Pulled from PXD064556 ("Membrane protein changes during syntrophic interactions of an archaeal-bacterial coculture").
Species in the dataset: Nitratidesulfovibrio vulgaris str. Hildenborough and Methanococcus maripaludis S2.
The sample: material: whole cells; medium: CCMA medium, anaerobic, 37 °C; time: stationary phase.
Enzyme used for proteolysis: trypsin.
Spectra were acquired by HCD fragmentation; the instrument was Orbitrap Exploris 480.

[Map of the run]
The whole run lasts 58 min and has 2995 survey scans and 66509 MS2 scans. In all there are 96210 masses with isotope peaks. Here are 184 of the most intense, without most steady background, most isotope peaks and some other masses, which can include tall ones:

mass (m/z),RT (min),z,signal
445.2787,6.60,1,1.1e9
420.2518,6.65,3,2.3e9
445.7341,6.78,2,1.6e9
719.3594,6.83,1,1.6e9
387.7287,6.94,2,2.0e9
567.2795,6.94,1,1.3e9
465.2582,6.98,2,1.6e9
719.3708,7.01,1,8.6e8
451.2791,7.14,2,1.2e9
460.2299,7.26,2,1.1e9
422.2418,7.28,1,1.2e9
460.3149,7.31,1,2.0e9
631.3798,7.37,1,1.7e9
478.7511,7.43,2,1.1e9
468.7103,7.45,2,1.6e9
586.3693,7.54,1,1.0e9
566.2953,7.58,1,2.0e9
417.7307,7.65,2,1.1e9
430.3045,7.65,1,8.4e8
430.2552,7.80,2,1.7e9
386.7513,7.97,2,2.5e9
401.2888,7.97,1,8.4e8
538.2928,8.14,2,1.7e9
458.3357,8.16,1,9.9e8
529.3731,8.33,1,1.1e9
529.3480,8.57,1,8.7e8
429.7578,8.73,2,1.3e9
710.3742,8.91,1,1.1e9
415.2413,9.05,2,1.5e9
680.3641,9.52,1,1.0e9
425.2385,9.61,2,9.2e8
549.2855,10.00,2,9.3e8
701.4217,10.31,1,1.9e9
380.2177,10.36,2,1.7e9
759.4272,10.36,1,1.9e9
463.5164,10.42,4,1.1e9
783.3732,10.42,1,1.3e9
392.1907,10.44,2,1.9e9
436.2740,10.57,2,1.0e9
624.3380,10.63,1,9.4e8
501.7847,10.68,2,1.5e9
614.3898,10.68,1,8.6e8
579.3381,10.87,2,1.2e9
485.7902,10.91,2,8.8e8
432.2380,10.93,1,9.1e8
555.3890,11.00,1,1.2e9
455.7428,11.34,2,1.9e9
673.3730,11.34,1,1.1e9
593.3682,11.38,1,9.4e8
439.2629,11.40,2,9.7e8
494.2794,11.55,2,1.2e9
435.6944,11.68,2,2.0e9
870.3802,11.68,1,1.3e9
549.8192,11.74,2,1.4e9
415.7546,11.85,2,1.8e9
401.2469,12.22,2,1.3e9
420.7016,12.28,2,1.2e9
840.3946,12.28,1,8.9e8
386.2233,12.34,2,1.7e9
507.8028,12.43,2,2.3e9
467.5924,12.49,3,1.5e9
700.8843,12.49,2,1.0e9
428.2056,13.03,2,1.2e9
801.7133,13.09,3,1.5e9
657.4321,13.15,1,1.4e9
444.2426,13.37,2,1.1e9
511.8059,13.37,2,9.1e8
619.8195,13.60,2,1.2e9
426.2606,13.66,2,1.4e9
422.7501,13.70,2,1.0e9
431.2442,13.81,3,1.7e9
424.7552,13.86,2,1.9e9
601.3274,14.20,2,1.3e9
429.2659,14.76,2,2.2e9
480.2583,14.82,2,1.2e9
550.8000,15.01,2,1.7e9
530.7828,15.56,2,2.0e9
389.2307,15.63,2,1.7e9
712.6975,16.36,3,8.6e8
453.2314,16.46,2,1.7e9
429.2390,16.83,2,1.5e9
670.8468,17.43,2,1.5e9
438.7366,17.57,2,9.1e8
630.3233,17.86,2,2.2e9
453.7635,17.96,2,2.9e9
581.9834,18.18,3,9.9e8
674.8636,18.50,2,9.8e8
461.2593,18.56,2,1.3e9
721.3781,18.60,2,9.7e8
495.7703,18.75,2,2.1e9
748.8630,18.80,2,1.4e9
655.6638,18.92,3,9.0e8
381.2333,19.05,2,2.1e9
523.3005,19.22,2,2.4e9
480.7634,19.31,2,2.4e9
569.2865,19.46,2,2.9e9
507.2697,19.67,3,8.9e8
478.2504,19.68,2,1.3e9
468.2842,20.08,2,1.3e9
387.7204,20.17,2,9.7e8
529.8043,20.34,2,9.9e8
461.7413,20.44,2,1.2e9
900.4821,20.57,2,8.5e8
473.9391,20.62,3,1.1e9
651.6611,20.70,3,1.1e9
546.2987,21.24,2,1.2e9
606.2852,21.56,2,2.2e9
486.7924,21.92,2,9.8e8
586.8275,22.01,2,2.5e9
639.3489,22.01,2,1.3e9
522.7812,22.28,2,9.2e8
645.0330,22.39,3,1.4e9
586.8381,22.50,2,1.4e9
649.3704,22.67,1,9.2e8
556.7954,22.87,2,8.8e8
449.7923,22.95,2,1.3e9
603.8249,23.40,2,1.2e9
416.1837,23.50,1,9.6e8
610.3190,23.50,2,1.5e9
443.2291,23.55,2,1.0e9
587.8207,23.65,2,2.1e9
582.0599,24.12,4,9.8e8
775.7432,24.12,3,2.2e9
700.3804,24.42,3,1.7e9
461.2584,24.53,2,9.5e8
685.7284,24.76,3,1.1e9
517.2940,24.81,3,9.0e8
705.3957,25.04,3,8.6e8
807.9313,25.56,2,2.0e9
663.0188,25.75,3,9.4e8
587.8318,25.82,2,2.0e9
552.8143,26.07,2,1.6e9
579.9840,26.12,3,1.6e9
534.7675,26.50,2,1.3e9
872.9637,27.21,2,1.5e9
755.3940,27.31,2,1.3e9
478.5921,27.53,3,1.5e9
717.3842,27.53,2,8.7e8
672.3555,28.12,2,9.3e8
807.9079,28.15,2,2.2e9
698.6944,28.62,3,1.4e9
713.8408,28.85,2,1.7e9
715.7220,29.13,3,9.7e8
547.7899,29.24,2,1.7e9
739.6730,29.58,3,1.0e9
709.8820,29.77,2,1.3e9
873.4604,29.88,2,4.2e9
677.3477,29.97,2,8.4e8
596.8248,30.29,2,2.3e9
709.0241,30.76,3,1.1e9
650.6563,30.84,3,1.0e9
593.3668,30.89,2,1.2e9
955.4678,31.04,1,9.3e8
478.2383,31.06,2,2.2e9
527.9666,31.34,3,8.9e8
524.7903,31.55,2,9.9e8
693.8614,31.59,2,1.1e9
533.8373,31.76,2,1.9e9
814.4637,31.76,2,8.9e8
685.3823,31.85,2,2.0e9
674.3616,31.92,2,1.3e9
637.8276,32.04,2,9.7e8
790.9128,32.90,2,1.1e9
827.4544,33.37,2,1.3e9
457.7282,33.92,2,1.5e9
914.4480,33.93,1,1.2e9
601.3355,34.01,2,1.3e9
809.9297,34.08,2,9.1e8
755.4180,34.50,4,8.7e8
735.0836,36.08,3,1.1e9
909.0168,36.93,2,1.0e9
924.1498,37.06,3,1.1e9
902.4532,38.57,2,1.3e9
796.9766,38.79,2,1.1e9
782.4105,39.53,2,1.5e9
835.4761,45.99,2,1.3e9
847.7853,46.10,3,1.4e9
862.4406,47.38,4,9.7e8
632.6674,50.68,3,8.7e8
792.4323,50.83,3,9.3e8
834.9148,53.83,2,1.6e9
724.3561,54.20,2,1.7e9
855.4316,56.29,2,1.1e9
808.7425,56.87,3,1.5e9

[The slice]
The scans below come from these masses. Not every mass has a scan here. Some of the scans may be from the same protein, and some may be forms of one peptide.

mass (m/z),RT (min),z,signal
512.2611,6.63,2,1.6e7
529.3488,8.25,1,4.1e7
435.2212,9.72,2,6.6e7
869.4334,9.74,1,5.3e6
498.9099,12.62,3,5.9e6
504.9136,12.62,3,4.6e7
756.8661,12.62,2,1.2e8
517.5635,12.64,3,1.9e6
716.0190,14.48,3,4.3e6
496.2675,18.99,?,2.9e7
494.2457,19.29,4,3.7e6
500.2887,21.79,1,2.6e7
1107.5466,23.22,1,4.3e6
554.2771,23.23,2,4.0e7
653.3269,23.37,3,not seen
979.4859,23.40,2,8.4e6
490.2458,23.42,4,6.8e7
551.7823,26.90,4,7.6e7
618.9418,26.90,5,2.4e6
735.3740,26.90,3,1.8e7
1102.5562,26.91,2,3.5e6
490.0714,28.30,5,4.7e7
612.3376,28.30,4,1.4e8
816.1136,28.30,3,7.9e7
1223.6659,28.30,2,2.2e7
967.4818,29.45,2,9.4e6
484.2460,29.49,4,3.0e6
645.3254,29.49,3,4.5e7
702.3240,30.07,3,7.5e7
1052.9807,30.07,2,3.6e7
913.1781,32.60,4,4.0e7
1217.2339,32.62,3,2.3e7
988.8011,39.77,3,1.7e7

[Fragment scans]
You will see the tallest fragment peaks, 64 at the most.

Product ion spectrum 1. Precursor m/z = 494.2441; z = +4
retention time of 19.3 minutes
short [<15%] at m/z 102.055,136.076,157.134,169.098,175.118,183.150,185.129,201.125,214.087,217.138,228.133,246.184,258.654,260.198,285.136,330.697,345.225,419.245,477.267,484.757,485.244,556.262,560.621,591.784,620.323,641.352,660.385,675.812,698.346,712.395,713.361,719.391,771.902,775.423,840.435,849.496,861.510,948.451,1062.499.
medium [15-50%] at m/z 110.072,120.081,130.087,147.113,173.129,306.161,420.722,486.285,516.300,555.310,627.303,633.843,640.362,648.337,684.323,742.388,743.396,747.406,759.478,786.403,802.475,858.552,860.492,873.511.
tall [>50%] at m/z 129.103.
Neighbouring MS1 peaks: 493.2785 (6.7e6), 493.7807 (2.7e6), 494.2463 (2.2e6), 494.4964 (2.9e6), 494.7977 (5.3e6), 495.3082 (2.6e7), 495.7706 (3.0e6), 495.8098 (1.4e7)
Ions assigned: 102.055 immonium E, 110.072 immonium H, 120.081 immonium F, 175.118 y1+, 258.654 y4++, 306.161 y2+, 419.245 y3+, 516.300 y4+, 560.621 y14+++, 633.843 y11++, 771.902 y13++, 840.435 y14++
Best candidate: FM[+15.9949]HFEGAIRHESPLMR [0.90]
Protein: Tungsten-containing formylmethanofuran dehydrogenase 2 subunit B (fwdB, Q6LWL8, Methanococcus maripaludis)

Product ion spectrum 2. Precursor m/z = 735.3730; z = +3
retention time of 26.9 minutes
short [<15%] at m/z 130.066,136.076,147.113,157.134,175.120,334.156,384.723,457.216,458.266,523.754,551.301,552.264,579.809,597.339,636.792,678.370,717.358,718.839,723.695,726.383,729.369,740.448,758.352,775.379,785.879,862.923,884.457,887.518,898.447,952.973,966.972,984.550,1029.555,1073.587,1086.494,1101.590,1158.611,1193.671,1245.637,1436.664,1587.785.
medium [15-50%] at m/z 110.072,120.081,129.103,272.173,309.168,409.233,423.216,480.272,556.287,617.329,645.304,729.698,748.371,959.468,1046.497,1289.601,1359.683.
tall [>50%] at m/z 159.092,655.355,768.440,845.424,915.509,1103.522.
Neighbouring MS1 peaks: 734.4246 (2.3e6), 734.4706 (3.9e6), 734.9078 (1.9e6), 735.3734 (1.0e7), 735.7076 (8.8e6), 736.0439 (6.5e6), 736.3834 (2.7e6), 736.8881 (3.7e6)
Ions assigned: 110.072 immonium H, 120.081 immonium F, 159.092 immonium W, 175.120 y1+, 272.173 y2+, 309.168 y5++, 334.156 int(FW), 384.723 b7++, 409.233 y3+, 423.216 y7++, 457.216 b4+, 480.272 y4+, 523.754 y9++, 551.301 b9++, 552.264 y10++, 556.287 b5+, 579.809 b10++, 617.329 y5+, 636.792 y11-NH3++, 645.304 y11++, 655.355 b6+, 718.839 y12++, 729.369 precursor-H2O+++, 729.698 precursor-NH3+++, 740.448 a7+, 748.371 y6+, 768.440 b7+, 775.379 y13++, 785.879 b14-NH3++, 845.424 y7+, 862.923 b15++, 887.518 a8+, 898.447 b16++, 915.509 b8+, 959.468 y8+, 966.972 b17++, 1046.497 y9+, 1073.587 a9+, 1086.494 y10-NH3+, 1101.590 b9+, 1103.522 y10+, 1158.611 b10+, 1245.637 b11+, 1289.601 y11+, 1359.683 b12+, 1436.664 y12+, 1587.785 b14+
Best candidate: NRADVVLFWGSNPMHAHPR [0.98]
Protein: Tungsten-containing formylmethanofuran dehydrogenase 2 subunit B (fwdB, Q6LWL8, Methanococcus maripaludis)

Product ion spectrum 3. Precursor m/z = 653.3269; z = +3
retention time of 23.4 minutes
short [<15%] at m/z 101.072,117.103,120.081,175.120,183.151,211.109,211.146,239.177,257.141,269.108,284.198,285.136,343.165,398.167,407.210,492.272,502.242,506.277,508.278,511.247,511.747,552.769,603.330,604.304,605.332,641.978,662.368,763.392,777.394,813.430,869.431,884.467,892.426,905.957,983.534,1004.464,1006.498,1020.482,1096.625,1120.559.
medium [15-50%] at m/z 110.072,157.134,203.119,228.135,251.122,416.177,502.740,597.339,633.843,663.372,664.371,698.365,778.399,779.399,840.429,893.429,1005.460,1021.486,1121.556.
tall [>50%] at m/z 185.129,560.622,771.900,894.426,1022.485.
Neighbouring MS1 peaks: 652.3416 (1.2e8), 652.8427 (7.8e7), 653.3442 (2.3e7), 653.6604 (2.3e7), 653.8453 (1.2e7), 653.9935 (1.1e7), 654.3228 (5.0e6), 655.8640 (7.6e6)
Against scan 1, this peptide measures about 15.99 Da lighter. The peaks in common include that scan's y1+, y11++, y13++, y14++ and y14+++.
Ions assigned: 110.072 immonium H, 120.081 immonium F, 175.120 y1+, 251.122 a2+, 398.167 b3-H2O+, 416.177 b3+, 560.622 y14+++, 603.330 y5+, 604.304 y15+++, 605.332 y10++, 633.843 y11++, 698.365 y12++, 763.392 y13-NH3++, 771.900 y13++, 840.429 y14++, 869.431 y7+, 892.426 b15++, 905.957 y15++
Best candidate: FMHFEGAIRHESPLMR [0.99]
Protein: Tungsten-containing formylmethanofuran dehydrogenase 2 subunit B (fwdB, Q6LWL8, Methanococcus maripaludis)
Likely interfering peptide: ALVQDDGVVTMR [z=2] - 185.129 b2+, 284.198 b3+, 407.210 y3+, 506.277 y4+, 662.368 y6+, 777.394 y7+, 1020.482 y9+

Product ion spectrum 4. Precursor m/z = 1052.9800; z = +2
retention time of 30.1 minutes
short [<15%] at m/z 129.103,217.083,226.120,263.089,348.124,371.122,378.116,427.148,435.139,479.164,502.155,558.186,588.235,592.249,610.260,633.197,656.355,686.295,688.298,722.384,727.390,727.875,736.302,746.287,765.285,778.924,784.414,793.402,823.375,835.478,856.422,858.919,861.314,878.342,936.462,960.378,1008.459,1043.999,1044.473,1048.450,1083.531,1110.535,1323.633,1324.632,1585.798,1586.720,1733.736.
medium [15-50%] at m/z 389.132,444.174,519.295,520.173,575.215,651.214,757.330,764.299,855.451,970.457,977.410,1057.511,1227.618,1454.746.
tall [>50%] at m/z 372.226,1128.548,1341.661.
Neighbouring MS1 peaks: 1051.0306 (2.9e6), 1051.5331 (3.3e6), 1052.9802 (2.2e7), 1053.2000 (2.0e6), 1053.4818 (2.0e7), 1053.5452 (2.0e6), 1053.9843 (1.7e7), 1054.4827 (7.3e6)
Ions assigned: 129.103 y1-H2O+, 217.083 int(DT), 226.120 int(PQ), 263.089 int(MM), 348.124 int(TDM), 371.122 b4-H2O+, 372.226 y3+, 378.116 int(DMM), 389.132 b4+, 479.164 int(TDMM), 519.295 y4+, 520.173 b5+, 651.214 b6+, 656.355 y5+, 727.390 y6+, 727.875 y14++, 736.302 a7+, 746.287 b7-H2O+, 764.299 b7+, 784.414 y7+, 793.402 y15++, 855.451 y8+, 858.919 y16++, 861.314 b8-NH3+, 878.342 b8+, 960.378 b9-NH3+, 977.410 b9+, 1044.473 precursor-NH3++, 1048.450 b10+, 1057.511 y10+, 1110.535 y11-H2O+, 1128.548 y11+, 1227.618 y12+, 1324.632 y13-NH3+, 1341.661 y13+, 1454.746 y14+, 1585.798 y15+, 1733.736 b17+
Best candidate: GDTDMMINVASDAGAHFPQK [0.99]
Protein: Tungsten-containing formylmethanofuran dehydrogenase 2 subunit B (fwdB, Q6LWL8, Methanococcus maripaludis)

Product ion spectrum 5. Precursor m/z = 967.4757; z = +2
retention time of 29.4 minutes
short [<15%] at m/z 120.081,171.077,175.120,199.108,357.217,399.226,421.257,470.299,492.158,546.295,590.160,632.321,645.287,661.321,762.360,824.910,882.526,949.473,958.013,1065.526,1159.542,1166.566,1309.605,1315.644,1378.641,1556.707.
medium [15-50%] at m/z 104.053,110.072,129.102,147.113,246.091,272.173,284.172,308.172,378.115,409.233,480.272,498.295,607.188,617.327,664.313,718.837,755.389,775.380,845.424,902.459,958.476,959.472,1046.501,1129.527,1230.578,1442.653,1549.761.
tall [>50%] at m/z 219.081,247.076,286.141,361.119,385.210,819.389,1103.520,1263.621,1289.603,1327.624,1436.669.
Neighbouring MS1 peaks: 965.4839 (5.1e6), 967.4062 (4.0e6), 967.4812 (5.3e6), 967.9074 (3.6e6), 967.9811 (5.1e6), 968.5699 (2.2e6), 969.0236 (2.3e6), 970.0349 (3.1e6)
Against scan 2, this peptide measures about 270.16 Da lighter. Recurring here: scan 2's y7+, y8+, y9+, y10+, y11+, y12+, y12++ and y13++.
Ions assigned: 104.053 immonium M, 110.072 immonium H, 120.081 immonium F, 175.120 y1+, 272.173 y2+, 286.141 b3+, 357.217 a4+, 385.210 b4+, 409.233 y3+, 470.299 a5+, 480.272 y4+, 498.295 b5+, 617.327 y5+, 718.837 y12++, 775.380 y13++, 824.910 y14++, 845.424 y7+, 958.476 precursor-H2O++, 959.472 y8+, 1046.501 y9+, 1103.520 y10+, 1289.603 y11+, 1436.669 y12+, 1549.761 y13+
Best candidate: ADVVLFWGSNPMHAHPR [0.90]
Protein: Tungsten-containing formylmethanofuran dehydrogenase 2 subunit B (fwdB, Q6LWL8, Methanococcus maripaludis)

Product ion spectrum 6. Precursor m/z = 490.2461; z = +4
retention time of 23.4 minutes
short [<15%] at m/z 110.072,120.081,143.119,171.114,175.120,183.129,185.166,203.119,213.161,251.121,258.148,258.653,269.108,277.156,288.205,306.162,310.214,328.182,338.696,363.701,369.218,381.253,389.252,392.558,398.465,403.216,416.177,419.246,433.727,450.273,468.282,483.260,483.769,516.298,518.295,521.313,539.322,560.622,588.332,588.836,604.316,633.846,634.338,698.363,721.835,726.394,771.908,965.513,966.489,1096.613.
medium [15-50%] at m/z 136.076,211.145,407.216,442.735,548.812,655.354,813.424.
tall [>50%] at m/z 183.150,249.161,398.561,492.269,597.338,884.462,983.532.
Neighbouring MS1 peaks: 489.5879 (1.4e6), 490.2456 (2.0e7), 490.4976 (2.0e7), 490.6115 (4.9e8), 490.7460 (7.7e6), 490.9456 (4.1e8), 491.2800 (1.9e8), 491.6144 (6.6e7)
The same neutral mass as scan 3, at another charge and at about the same time. The peaks in common include scan 3's b3+, y1+, y11++, y12++ and y14+++.
Ions assigned: 110.072 immonium H, 120.081 immonium F, 175.120 y1+, 251.121 a2+, 258.653 y4++, 306.162 y2+, 416.177 b3+, 419.246 y3+, 516.298 y4+, 560.622 y14+++, 633.846 y11++, 698.363 y12++, 721.835 b12++
Best candidate: FMHFEGAIRHESPLMR [0.90]
Protein: Tungsten-containing formylmethanofuran dehydrogenase 2 subunit B (fwdB, Q6LWL8, Methanococcus maripaludis)
Likely interfering peptide: YIPIVASAHETIR [z=3] - 277.156 b2+, 288.205 y2+, 389.252 y3+, 518.295 y4+, 655.354 y5+, 726.394 y6+, 813.424 y7+, 884.462 y8+, 983.532 y9+, 1096.613 y10+

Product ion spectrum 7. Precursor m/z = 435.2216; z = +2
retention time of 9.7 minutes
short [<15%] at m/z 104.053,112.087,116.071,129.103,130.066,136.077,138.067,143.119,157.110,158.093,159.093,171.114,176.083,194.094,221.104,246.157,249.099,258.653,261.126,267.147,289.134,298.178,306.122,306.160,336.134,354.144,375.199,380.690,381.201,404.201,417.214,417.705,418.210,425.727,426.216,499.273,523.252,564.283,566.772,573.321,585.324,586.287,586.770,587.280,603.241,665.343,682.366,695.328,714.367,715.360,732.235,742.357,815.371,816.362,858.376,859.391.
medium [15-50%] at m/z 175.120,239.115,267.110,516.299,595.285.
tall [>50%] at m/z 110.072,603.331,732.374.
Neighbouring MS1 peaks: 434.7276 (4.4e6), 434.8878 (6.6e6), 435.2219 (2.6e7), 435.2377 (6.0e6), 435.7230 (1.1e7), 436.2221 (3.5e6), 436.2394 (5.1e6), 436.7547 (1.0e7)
Relative to scan 6, the neutral mass is about 1088.53 Da lighter. Shared peaks include that scan's y1+, y2+, y4+ and y4++.
Ions assigned: 104.053 immonium M, 110.072 immonium H, 112.087 immonium R-NH3, 157.110 y1-H2O+, 158.093 y1-NH3+, 175.120 y1+, 239.115 a2+, 249.099 b2-H2O+, 258.653 y4++, 267.110 b2+, 289.134 y2-NH3+, 298.178 int(SPL), 306.160 y2+, 336.134 b3-H2O+, 354.144 b3+, 426.216 precursor-H2O++, 499.273 y4-NH3+, 516.299 y4+, 564.283 b5+, 585.324 y5-H2O+, 603.331 y5+, 695.328 b6+, 714.367 y6-H2O+, 732.374 y6+
Best candidate: HESPLMR [0.99]
Protein: Tungsten-containing formylmethanofuran dehydrogenase 2 subunit B (fwdB, Q6LWL8, Methanococcus maripaludis)

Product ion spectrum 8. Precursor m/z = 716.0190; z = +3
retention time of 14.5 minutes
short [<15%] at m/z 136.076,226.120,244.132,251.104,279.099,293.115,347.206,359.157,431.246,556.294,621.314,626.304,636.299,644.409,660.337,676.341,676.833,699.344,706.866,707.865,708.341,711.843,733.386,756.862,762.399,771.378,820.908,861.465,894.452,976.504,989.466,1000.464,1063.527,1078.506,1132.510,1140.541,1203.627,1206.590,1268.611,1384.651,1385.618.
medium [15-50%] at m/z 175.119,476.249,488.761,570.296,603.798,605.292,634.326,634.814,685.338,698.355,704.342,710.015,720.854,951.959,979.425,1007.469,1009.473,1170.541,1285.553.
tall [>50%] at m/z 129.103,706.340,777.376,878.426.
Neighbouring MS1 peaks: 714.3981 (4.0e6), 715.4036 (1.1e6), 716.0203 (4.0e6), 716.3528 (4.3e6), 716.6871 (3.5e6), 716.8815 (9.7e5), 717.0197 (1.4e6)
Ions assigned: 136.076 immonium Y, 175.119 y1+, 226.120 b2-H2O+, 244.132 b2+, 251.104 int(DY-CO), 279.099 int(DY), 293.115 int(YE), 347.206 y3+, 359.157 b3+, 431.246 b7++, 476.249 y4+, 488.761 b8++, 570.296 b9++, 605.292 y5+, 626.304 b10-NH3++, 634.326 b5+, 634.814 b10++, 676.341 b11-H2O++, 676.833 b11-NH3++, 685.338 b11++, 706.340 y6+, 710.015 precursor-H2O+++, 711.843 b12-H2O++, 720.854 b12++, 756.862 y13++, 771.378 b13++, 777.376 y7+, 820.908 y14++, 878.426 y8+, 894.452 y15++, 951.959 y16++, 976.504 b8+, 989.466 y9-H2O+, 1000.464 y17-H2O++, 1007.469 y9+, 1009.473 y17++, 1170.541 y10+, 1268.611 b10+, 1285.553 y11+
Best candidate: KDDFKKVDYETATEETAR [0.99]
Protein: Tungsten-containing formylmethanofuran dehydrogenase 2 subunit B (fwdB, Q6LWL8, Methanococcus maripaludis)

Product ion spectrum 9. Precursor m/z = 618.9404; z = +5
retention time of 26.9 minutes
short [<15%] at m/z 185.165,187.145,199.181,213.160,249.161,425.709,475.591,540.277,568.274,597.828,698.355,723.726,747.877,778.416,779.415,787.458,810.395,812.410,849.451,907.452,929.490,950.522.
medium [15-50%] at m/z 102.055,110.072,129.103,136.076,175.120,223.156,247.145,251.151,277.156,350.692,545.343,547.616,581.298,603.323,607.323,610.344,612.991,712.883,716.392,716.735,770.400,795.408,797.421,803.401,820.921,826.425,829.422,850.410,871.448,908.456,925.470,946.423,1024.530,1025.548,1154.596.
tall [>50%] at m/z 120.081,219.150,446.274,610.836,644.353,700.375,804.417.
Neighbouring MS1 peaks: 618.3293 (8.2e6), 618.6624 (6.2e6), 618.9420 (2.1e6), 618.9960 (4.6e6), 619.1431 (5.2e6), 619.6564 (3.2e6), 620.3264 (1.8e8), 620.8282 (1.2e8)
Ions assigned: 102.055 immonium E, 110.072 immonium H, 136.076 immonium Y, 175.120 y1+, 446.274 y4+, 545.343 y5+, 597.828 b11++, 716.392 y18+++, 770.400 y13-NH3++, 778.416 y20+++, 849.451 b22+++, 950.522 y8+
Best candidate: KTDTAKLADIHLQVEPHKDYELVSALR [0.90]
Protein: Tungsten-containing formylmethanofuran dehydrogenase 2 subunit B (fwdB, Q6LWL8, Methanococcus maripaludis)

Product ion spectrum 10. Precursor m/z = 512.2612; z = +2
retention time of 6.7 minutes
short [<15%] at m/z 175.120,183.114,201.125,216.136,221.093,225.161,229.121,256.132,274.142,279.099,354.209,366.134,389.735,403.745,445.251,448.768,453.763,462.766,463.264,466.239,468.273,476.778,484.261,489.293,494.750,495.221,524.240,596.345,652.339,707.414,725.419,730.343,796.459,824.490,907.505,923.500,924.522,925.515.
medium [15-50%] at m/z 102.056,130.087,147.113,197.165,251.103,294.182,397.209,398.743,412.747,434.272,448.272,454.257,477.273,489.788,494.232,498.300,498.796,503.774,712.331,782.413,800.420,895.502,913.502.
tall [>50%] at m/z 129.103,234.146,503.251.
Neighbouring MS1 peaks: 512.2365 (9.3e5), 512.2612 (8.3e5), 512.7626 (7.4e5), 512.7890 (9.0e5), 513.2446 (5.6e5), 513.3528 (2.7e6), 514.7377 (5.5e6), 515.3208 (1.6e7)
Ions assigned: 102.056 a1+, 129.103 y1-H2O+, 130.087 y1-NH3+, 147.113 y1+, 294.182 y2+, 503.251 precursor-H2O++, 524.240 y4+, 652.339 y5+, 712.331 b6-H2O+, 730.343 b6+
Best candidate: ENKKDDFK [0.98]
Protein: Tungsten-containing formylmethanofuran dehydrogenase 2 subunit B (fwdB, Q6LWL8, Methanococcus maripaludis)

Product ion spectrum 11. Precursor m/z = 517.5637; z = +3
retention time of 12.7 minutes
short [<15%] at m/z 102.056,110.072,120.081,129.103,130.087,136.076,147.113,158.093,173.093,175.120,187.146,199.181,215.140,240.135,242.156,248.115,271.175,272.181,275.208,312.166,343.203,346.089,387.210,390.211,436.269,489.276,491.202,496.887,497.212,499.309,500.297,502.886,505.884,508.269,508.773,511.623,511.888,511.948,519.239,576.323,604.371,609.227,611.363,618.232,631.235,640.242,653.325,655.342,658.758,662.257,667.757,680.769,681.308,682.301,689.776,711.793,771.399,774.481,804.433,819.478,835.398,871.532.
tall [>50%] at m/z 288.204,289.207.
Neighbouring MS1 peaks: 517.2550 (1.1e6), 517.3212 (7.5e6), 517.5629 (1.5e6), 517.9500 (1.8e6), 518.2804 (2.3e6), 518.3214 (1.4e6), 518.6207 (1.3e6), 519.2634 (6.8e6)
Ions assigned: -
Best candidate: no peptide assigned

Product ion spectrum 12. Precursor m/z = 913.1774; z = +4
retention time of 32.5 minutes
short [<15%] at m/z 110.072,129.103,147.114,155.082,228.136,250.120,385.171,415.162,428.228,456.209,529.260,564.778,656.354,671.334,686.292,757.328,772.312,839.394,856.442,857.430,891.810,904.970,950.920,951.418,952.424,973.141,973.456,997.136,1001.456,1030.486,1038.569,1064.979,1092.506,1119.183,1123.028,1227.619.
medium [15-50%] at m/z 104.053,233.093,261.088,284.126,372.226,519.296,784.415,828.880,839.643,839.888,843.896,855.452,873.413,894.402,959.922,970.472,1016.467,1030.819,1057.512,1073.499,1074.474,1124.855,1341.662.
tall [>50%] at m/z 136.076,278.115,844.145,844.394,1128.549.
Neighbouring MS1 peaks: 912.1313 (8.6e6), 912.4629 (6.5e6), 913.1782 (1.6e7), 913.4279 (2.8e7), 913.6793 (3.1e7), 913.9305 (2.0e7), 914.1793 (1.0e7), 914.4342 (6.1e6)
Against scan 4, the neutral mass is about 1544.74 Da heavier. Recurring here: that scan's y4+, y5+, y7+, y8+, y10+, y11+, y12+ and y13+.
Ions assigned: 104.053 immonium M, 110.072 immonium H, 129.103 y1-H2O+, 136.076 immonium Y, 147.114 y1+, 155.082 int(PG), 228.136 int(IN), 250.120 a2+, 261.088 b2-NH3+, 278.115 b2+, 284.126 int(PGE), 372.226 y3+, 385.171 int(PGET), 415.162 b4-NH3+, 428.228 y8++, 456.209 int(PGETA), 519.296 y4+, 529.260 y10++, 564.778 y11++, 656.354 y5+, 671.334 y13++, 784.415 y7+, 843.896 y32++++, 844.145 y32++++ isotope, 844.394 y32++++ 2nd isotope, 855.452 y8+, 970.472 y9+, 1030.486 y29+++, 1030.819 y29+++ isotope, 1057.512 y10+, 1073.499 y30+++, 1092.506 y31+++, 1124.855 y32+++, 1128.549 y11+, 1227.619 y12+, 1341.662 y13+
Best candidate: YNPGETASNDVLQRGDTDMMINVASDAGAHFPQK [0.90]
Protein: Tungsten-containing formylmethanofuran dehydrogenase 2 subunit B (fwdB, Q6LWL8, Methanococcus maripaludis)

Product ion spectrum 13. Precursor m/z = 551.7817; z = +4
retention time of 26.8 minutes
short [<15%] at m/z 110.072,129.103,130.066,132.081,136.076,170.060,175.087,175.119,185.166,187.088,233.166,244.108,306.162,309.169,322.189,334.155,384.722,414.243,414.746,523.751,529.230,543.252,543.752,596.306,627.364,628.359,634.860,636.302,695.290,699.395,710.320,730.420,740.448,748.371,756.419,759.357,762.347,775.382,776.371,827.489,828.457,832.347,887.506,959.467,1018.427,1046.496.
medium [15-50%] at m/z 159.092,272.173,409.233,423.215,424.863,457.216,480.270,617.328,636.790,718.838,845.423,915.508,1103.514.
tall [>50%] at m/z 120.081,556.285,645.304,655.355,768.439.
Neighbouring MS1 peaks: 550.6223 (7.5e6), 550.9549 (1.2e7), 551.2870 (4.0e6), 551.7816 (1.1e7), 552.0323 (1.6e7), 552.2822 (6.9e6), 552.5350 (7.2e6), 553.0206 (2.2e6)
Same neutral mass as scan 2, in a different charge state and at about the same time. Shared peaks include that scan's y7++, y8+, y9+, y9++, y10+, y11++, y12++ and y13++.
Ions assigned: 110.072 immonium H, 120.081 immonium F, 159.092 immonium W, 175.119 y1+, 244.108 int(WG), 272.173 y2+, 306.162 int(FW-CO), 309.169 y5++, 334.155 int(FW), 384.722 b7++, 409.233 y3+, 423.215 y7++, 457.216 b4+, 480.270 y4+, 523.751 y9++, 543.752 y10-NH3++, 556.285 b5+, 617.328 y5+, 627.364 a6+, 636.302 y11-H2O++, 636.790 y11-NH3++, 645.304 y11++, 655.355 b6+, 710.320 y12-NH3++, 718.838 y12++, 740.448 a7+, 748.371 y6+, 768.439 b7+, 775.382 y13++, 845.423 y7+, 887.506 a8+, 915.508 b8+, 959.467 y8+, 1046.496 y9+, 1103.514 y10+
Best candidate: NRADVVLFWGSNPMHAHPR [0.99]
Protein: Tungsten-containing formylmethanofuran dehydrogenase 2 subunit B (fwdB, Q6LWL8, Methanococcus maripaludis)

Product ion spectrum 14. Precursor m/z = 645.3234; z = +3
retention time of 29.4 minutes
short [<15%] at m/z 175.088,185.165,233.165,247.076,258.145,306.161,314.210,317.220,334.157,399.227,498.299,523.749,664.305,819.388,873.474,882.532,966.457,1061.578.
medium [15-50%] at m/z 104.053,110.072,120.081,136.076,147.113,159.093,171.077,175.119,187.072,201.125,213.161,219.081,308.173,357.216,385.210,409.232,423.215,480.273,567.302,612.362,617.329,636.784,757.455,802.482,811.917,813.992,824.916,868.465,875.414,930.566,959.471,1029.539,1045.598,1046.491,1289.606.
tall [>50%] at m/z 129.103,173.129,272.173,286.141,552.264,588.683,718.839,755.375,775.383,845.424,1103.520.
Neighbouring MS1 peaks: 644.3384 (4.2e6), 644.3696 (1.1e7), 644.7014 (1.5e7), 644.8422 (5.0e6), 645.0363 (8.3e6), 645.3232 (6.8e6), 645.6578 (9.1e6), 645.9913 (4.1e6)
Same neutral mass as scan 5, at another charge and at about the same time. Recurring here: that scan's y7+, y8+, y9+, y10+, y11+, y12++, y13++ and y14++.
Ions assigned: 104.053 immonium M, 110.072 immonium H, 120.081 immonium F, 159.093 immonium W, 175.119 y1+, 185.165 int(VL-CO), 187.072 b2+, 213.161 int(VL), 258.145 a3+, 272.173 y2+, 286.141 b3+, 306.161 int(FW-CO), 334.157 int(FW), 357.216 a4+, 385.210 b4+, 409.232 y3+, 423.215 y7++, 480.273 y4+, 498.299 b5+, 523.749 y9++, 552.264 y10++, 617.329 y5+, 636.784 y11-NH3++, 718.839 y12++, 775.383 y13++, 824.916 y14++, 845.424 y7+, 959.471 y8+, 1046.491 y9+, 1103.520 y10+, 1289.606 y11+
Best candidate: ADVVLFWGSNPMHAHPR [0.99]
Protein: Tungsten-containing formylmethanofuran dehydrogenase 2 subunit B (fwdB, Q6LWL8, Methanococcus maripaludis)

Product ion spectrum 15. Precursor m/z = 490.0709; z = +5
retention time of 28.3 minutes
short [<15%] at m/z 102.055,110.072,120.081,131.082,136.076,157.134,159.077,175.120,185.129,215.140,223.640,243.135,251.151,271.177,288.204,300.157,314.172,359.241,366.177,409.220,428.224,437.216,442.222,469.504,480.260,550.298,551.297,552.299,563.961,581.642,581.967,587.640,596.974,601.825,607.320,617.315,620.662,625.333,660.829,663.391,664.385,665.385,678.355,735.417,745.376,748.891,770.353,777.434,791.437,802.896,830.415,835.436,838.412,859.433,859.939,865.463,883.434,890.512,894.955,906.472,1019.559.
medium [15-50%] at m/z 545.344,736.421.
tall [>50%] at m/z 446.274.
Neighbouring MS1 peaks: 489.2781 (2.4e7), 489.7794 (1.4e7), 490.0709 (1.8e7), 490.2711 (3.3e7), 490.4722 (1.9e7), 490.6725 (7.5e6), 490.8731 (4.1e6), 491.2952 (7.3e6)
Relative to scan 9, this peptide measures about 644.35 Da lighter. Shared peaks include that scan's y1+, y4+ and y5+.
Ions assigned: 102.055 immonium E, 110.072 immonium H, 131.082 int(SA-CO), 136.076 immonium Y, 157.134 a2+, 159.077 int(SA), 175.120 y1+, 185.129 b2+, 223.640 y4++, 251.151 int(IH), 271.177 y2-NH3+, 288.204 y2+, 300.157 b3+, 359.241 y3+, 366.177 int(DIH), 437.216 int(ADIH), 446.274 y4+, 545.344 y5+, 550.298 b5+, 596.974 b15+++, 663.391 b6+, 748.891 b13++, 770.353 int(PHKDYE), 791.437 b7+, 890.512 b8+, 894.955 b15++, 1019.559 b9+
Best candidate: LADIHLQVEPHKDYELVSALR [0.99]
Protein: Tungsten-containing formylmethanofuran dehydrogenase 2 subunit B (fwdB, Q6LWL8, Methanococcus maripaludis)
Likely interfering peptide: LEALAAFSR [z=2] - 243.135 b2+, 314.172 b3+, 409.220 y3+, 480.260 y4+, 551.297 y5+, 664.385 y6+, 735.417 y7+

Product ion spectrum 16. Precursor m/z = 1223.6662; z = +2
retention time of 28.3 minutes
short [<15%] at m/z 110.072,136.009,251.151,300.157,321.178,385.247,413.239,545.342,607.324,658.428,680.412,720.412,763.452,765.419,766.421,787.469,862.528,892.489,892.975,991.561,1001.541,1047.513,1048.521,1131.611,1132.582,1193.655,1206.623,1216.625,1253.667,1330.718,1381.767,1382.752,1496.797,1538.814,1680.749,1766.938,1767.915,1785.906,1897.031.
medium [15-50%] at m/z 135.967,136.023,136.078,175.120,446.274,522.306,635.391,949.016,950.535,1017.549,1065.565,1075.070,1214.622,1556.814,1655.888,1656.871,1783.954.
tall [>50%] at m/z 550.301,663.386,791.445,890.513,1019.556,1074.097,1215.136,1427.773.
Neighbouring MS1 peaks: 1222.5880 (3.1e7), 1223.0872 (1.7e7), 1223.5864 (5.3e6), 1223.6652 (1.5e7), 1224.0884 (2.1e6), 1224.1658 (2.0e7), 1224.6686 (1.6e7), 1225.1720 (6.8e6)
The same neutral mass as scan 15, in a different charge state and at about the same time. Recurring here: that scan's b5+, b6+, b7+, b8+, b9+, y1+, y4+ and y5+.
Ions assigned: 110.072 immonium H, 136.078 immonium Y, 175.120 y1+, 251.151 int(IH), 300.157 b3+, 385.247 a4+, 413.239 b4+, 446.274 y4+, 522.306 a5+, 545.342 y5+, 550.301 b5+, 635.391 a6+, 658.428 y6+, 663.386 b6+, 763.452 a7+, 787.469 y7+, 791.445 b7+, 890.513 b8+, 949.016 y16++, 950.535 y8+, 991.561 a9+, 1001.541 b9-H2O+, 1017.549 y17++, 1019.556 b9+, 1065.565 y9+, 1074.097 y18++, 1131.611 y19++, 1193.655 y10+, 1253.667 b11+, 1330.718 y11+, 1381.767 b12+, 1427.773 y12+, 1496.797 b13+, 1538.814 y13-H2O+, 1556.814 y13+, 1655.888 y14+, 1783.954 y15+, 1897.031 y16+
Best candidate: LADIHLQVEPHKDYELVSALR [0.99]
Protein: Tungsten-containing formylmethanofuran dehydrogenase 2 subunit B (fwdB, Q6LWL8, Methanococcus maripaludis)

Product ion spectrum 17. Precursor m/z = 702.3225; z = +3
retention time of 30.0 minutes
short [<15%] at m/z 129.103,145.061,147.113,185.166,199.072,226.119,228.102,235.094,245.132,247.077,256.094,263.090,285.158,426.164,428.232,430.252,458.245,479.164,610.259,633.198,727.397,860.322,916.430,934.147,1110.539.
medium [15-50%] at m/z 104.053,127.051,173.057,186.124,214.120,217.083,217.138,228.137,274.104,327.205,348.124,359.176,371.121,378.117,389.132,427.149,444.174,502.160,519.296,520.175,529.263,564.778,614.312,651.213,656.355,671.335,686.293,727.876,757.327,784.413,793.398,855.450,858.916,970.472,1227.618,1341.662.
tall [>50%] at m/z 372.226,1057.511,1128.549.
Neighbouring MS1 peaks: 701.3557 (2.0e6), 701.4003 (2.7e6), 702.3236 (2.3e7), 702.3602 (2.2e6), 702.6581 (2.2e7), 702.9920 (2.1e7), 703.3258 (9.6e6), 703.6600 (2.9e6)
Same neutral mass as scan 4, in a different charge state and at about the same time. The peaks in common include that scan's y8+, y10+, y11+, y12+, y13+, y14++, y15++ and y16++.
Ions assigned: 104.053 immonium M, 129.103 y1-H2O+, 145.061 a2+, 147.113 y1+, 173.057 b2+, 186.124 int(NV-CO), 199.072 int(DT-H2O), 214.120 int(NV), 217.083 int(DT), 217.138 int(MI-CO), 226.119 int(PQ), 228.137 int(IN), 235.094 int(MM-CO), 245.132 int(MI), 247.077 int(DM), 256.094 b3-H2O+, 263.090 int(MM), 274.104 b3+, 285.158 int(NVA), 327.205 int(INV), 348.124 int(TDM), 359.176 int(MIN), 371.121 b4-H2O+, 372.226 y3+, 378.117 int(DMM), 389.132 b4+, 428.232 y8++, 458.245 int(MINV), 479.164 int(TDMM), 502.160 b5-H2O+, 519.296 y4+, 520.175 b5+, 529.263 y10++, 564.778 y11++, 614.312 y12++, 633.198 b6-H2O+, 651.213 b6+, 656.355 y5+, 671.335 y13++, 727.397 y6+, 727.876 y14++, 784.413 y7+, 793.398 y15++, 855.450 y8+, 858.916 y16++, 916.430 y17++, 970.472 y9+, 1057.511 y10+, 1110.539 y11-H2O+, 1128.549 y11+, 1227.618 y12+, 1341.662 y13+
Best candidate: GDTDMMINVASDAGAHFPQK [0.99]
Protein: Tungsten-containing formylmethanofuran dehydrogenase 2 subunit B (fwdB, Q6LWL8, Methanococcus maripaludis)

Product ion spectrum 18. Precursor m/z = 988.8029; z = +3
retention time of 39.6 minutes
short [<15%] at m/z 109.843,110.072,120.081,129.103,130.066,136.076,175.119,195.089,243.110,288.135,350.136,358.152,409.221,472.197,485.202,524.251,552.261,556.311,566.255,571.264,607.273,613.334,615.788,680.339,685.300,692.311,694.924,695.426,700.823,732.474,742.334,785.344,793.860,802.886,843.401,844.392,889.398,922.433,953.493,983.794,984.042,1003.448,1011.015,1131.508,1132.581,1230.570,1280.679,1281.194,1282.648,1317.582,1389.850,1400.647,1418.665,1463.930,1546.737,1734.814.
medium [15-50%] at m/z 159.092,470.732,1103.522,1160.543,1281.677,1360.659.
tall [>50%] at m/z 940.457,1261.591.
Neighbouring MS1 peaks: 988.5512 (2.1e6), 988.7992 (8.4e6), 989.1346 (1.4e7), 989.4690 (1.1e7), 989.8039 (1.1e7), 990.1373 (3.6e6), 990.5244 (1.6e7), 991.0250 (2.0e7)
Ions assigned: 110.072 immonium H, 120.081 immonium F, 136.076 immonium Y, 159.092 immonium W, 175.119 y1+, 195.089 b2+, 243.110 int(NQ), 288.135 int(TW), 350.136 int(DFS), 358.152 b3+, 409.221 y3+, 470.732 y8++, 472.197 b4+, 524.251 y4+, 552.261 y9++, 566.255 b10++, 571.264 b5+, 607.273 b11-NH3++, 615.788 b11++, 680.339 y6+, 700.823 b13-H2O++, 742.334 b7+, 793.860 b14-H2O++, 843.401 y7+, 889.398 b8+, 940.457 y8+, 1003.448 b9+, 1103.522 y9+, 1131.508 b10+, 1160.543 y10+, 1230.570 b11+, 1261.591 y11+, 1360.659 y12+, 1400.647 b13-H2O+, 1418.665 b13+, 1546.737 y13+, 1734.814 y15+
Best candidate: GHYNVNGFNQVSTWVTGYPYGVDFSR [0.99]
Protein: Tungsten-containing formylmethanofuran dehydrogenase 2 subunit B (fwdB, Q6LWL8, Methanococcus maripaludis)

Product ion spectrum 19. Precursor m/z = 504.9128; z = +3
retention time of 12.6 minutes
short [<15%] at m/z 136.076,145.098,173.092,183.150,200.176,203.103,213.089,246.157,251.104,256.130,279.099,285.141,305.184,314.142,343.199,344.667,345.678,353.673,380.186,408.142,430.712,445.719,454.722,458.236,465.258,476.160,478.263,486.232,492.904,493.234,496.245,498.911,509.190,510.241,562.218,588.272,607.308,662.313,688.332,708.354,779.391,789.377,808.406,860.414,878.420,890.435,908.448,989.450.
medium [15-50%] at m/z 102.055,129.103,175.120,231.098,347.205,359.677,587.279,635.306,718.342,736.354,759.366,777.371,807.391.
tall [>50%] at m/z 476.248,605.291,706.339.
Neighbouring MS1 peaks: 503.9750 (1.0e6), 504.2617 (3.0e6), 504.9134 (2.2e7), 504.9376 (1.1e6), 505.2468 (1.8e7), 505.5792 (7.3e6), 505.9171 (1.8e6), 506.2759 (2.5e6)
Relative to scan 8, this peptide measures about 633.32 Da lighter. Shared peaks include that scan's y1+, y3+, y4+, y5+, y6+, y7+ and y8+. Shifted by that mass, divided by the ion's charge: that scan's b10+ to 635.306 (b5+ here), b13++ to 454.722 (b8++ here).
Ions assigned: 102.055 immonium E, 136.076 immonium Y, 145.098 int(TA-CO), 173.092 int(TA), 175.120 y1+, 200.176 a2+, 203.103 int(ET-CO), 213.089 int(ET-H2O), 231.098 int(ET), 246.157 y2+, 251.104 int(DY-CO), 279.099 int(DY), 343.199 b3+, 344.667 y6-H2O++, 347.205 y3+, 353.673 y6++, 359.677 b6-H2O++, 380.186 y7-H2O++, 408.142 int(DYE), 430.712 y8-H2O++, 445.719 b8-H2O++, 454.722 b8++, 458.236 y4-H2O+, 476.248 y4+, 498.911 precursor-H2O+++, 509.190 int(DYET), 510.241 b9-H2O++, 587.279 y5-H2O+, 605.291 y5+, 607.308 a5+, 635.306 b5+, 688.332 y6-H2O+, 706.339 y6+, 708.354 a6+, 718.342 b6-H2O+, 736.354 b6+, 759.366 y7-H2O+, 777.371 y7+, 779.391 a7+, 789.377 b7-H2O+, 807.391 b7+, 860.414 y8-H2O+, 878.420 y8+, 890.435 b8-H2O+, 908.448 b8+, 989.450 y9-H2O+
Best candidate: KVDYETATEETAR [0.99]
Protein: Tungsten-containing formylmethanofuran dehydrogenase 2 subunit B (fwdB, Q6LWL8, Methanococcus maripaludis)

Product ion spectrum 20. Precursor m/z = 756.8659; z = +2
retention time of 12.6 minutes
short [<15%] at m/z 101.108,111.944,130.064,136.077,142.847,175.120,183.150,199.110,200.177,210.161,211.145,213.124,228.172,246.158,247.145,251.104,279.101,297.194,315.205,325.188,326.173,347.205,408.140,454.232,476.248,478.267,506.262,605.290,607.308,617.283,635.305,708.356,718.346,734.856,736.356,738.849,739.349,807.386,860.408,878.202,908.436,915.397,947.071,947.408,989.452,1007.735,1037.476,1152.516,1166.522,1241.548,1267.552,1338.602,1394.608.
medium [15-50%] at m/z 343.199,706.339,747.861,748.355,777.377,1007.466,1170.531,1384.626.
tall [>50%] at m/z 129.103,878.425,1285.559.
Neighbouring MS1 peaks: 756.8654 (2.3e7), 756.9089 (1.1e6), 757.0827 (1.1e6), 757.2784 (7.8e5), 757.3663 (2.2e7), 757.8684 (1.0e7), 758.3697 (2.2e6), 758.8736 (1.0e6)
The same neutral mass as scan 19, at another charge and at about the same time. Shared peaks include that scan's y1+, y2+, y3+, y4+, y5+, y6+, y7+ and y8+.
Ions assigned: 101.108 a1+, 136.077 immonium Y, 175.120 y1+, 200.177 a2+, 210.161 b2-H2O+, 211.145 b2-NH3+, 228.172 b2+, 246.158 y2+, 251.104 int(DY-CO), 279.101 int(DY), 315.205 a3+, 325.188 b3-H2O+, 326.173 b3-NH3+, 343.199 b3+, 347.205 y3+, 408.140 int(DYE), 476.248 y4+, 478.267 a4+, 506.262 b4+, 605.290 y5+, 607.308 a5+, 635.305 b5+, 706.339 y6+, 708.356 a6+, 718.346 b6-H2O+, 736.356 b6+, 747.861 precursor-H2O++, 748.355 precursor-NH3++, 777.377 y7+, 807.386 b7+, 860.408 y8-H2O+, 878.425 y8+, 908.436 b8+, 989.452 y9-H2O+, 1007.466 y9+, 1037.476 b9+, 1152.516 y10-H2O+, 1166.522 b10+, 1170.531 y10+, 1285.559 y11+, 1338.602 b12+, 1384.626 y12+
Best candidate: KVDYETATEETAR [0.99]
Protein: Tungsten-containing formylmethanofuran dehydrogenase 2 subunit B (fwdB, Q6LWL8, Methanococcus maripaludis)

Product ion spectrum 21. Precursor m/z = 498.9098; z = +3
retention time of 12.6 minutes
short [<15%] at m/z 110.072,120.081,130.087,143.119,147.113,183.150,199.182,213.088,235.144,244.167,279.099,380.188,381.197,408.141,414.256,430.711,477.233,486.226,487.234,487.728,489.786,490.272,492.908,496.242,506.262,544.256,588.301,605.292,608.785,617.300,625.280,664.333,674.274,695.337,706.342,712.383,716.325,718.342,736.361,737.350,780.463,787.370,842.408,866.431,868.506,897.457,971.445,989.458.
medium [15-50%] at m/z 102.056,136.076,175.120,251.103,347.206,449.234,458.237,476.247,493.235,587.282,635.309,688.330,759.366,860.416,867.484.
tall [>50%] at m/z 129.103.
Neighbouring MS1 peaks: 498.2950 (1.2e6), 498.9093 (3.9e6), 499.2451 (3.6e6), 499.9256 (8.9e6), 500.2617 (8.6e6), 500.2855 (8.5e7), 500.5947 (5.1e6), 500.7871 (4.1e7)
Ions assigned: -
Best candidate: unidentified

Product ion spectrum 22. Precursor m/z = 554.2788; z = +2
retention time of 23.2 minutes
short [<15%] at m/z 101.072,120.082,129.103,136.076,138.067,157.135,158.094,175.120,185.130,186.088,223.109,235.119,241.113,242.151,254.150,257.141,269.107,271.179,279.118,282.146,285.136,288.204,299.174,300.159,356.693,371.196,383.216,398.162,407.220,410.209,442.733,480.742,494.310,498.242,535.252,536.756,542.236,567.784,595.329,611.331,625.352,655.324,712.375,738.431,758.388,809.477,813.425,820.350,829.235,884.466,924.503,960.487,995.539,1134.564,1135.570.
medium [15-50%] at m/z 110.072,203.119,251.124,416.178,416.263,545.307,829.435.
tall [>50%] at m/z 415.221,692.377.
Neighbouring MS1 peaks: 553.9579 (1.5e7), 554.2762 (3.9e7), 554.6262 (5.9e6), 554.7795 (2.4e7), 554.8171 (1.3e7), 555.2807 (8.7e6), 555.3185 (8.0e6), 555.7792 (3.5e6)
Relative to scan 3, this peptide measures about 850.42 Da lighter. Shared peaks include scan 3's b3+ and y1+. Moved by the same mass, divided by the ion's charge: that scan's y14++ to 415.221 (y7++ here), y15++ to 480.742 (y8++ here).
Ions assigned: 110.072 immonium H, 120.082 immonium F, 157.135 int(AI-CO), 158.094 y1-NH3+, 175.120 y1+, 185.130 int(AI), 241.113 int(MH-CO), 242.151 int(GAI), 251.124 a2+, 257.141 int(HF-CO), 269.107 int(MH), 271.179 y2-NH3+, 279.118 b2+, 285.136 int(HF), 288.204 y2+, 371.196 int(EGAI), 398.162 b3-H2O+, 415.221 y7++, 416.178 b3+, 416.263 y4+, 480.742 y8++, 545.307 y5+, 692.377 y6+, 820.350 b7+, 829.435 y7+
Best candidate: FMHFEGAIR [0.99]
Protein: Tungsten-containing formylmethanofuran dehydrogenase 2 subunit B (fwdB, Q6LWL8, Methanococcus maripaludis)
Likely interfering peptide: QGLQVSYATTLDHAR [z=3] - 186.088 b2+, 299.174 b3+, 383.216 y3+, 498.242 y4+, 611.331 y5+, 712.375 y6+, 813.425 y7+, 884.466 y8+, 1134.564 y10+

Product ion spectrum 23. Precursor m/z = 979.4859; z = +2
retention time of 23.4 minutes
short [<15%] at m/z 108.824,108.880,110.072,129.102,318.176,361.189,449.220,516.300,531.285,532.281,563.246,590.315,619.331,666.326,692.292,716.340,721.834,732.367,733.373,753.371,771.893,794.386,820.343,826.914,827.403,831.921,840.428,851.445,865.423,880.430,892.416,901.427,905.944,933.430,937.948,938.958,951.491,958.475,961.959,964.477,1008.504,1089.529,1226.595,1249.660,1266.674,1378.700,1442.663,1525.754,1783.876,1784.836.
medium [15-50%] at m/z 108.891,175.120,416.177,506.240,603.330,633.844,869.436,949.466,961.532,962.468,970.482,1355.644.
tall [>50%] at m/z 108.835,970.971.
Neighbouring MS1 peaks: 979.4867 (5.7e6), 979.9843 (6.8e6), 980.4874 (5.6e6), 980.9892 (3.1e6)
Same neutral mass as scan 3, in a different charge state and at about the same time. The peaks in common include scan 3's b15++, y1+, y5+, y7+, y11++, y13++, y14++ and y15++.
Ions assigned: 110.072 immonium H, 175.120 y1+, 416.177 b3+, 516.300 y4+, 563.246 b4+, 603.330 y5+, 633.844 y11++, 692.292 b5+, 721.834 b12++, 732.367 y6+, 771.893 y13++, 820.343 b7+, 826.914 b14++, 831.921 y14-NH3++, 840.428 y14++, 869.436 y7+, 892.416 b15++, 905.944 y15++, 933.430 b8+, 970.482 precursor-H2O++, 970.971 precursor-NH3++, 1008.504 y8-NH3+, 1089.529 b9+, 1226.595 b10+, 1249.660 y11-NH3+, 1266.674 y11+, 1355.644 b11+, 1378.700 y12-NH3+, 1442.663 b12+, 1525.754 y13-NH3+, 1783.876 b15+
Best candidate: FMHFEGAIRHESPLMR [0.99]
Protein: Tungsten-containing formylmethanofuran dehydrogenase 2 subunit B (fwdB, Q6LWL8, Methanococcus maripaludis)

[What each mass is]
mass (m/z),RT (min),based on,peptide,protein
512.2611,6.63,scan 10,ENKKDDFK,fwdB
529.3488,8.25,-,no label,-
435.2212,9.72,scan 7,HESPLMR,fwdB
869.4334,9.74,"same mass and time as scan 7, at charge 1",HESPLMR,fwdB
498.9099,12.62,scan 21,no label,-
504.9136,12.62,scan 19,KVDYETATEETAR,fwdB
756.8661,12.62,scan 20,KVDYETATEETAR,fwdB
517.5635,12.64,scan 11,no label,-
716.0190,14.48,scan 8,KDDFKKVDYETATEETAR,fwdB
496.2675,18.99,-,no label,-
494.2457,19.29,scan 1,FM[+15.9949]HFEGAIRHESPLMR,fwdB
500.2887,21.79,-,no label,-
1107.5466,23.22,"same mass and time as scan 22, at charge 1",FMHFEGAIR,fwdB
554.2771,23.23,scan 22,FMHFEGAIR,fwdB
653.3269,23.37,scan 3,FMHFEGAIRHESPLMR,fwdB
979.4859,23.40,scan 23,FMHFEGAIRHESPLMR,fwdB
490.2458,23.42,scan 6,FMHFEGAIRHESPLMR,fwdB
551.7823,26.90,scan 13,NRADVVLFWGSNPMHAHPR,fwdB
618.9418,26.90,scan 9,KTDTAKLADIHLQVEPHKDYELVSALR,fwdB
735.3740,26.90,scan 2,NRADVVLFWGSNPMHAHPR,fwdB
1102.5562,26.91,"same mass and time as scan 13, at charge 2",NRADVVLFWGSNPMHAHPR,fwdB
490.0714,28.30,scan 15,LADIHLQVEPHKDYELVSALR,fwdB
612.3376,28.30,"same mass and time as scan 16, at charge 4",LADIHLQVEPHKDYELVSALR,fwdB
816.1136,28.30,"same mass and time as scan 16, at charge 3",LADIHLQVEPHKDYELVSALR,fwdB
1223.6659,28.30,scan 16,LADIHLQVEPHKDYELVSALR,fwdB
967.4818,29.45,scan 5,ADVVLFWGSNPMHAHPR,fwdB
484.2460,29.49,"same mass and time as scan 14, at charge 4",ADVVLFWGSNPMHAHPR,fwdB
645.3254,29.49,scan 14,ADVVLFWGSNPMHAHPR,fwdB
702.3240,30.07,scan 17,GDTDMMINVASDAGAHFPQK,fwdB
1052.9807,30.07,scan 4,GDTDMMINVASDAGAHFPQK,fwdB
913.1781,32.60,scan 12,YNPGETASNDVLQRGDTDMMINVASDAGAHFPQK,fwdB
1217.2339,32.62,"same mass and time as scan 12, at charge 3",YNPGETASNDVLQRGDTDMMINVASDAGAHFPQK,fwdB
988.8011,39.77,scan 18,GHYNVNGFNQVSTWVTGYPYGVDFSR,fwdB

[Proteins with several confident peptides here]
- Scans 1, 2, 3, 4, 5, 6, 7, 8, 9, 10, 12, 13, 14, 15, 16, 17, 18, 19, 20, 22 and 23: 13 peptides of Tungsten-containing formylmethanofuran dehydrogenase 2 subunit B (fwdB, Q6LWL8, Methanococcus maripaludis). These scans cover residues 42-78, 143-161, 191-217, 292-317 and 322-355 of its 434 residues.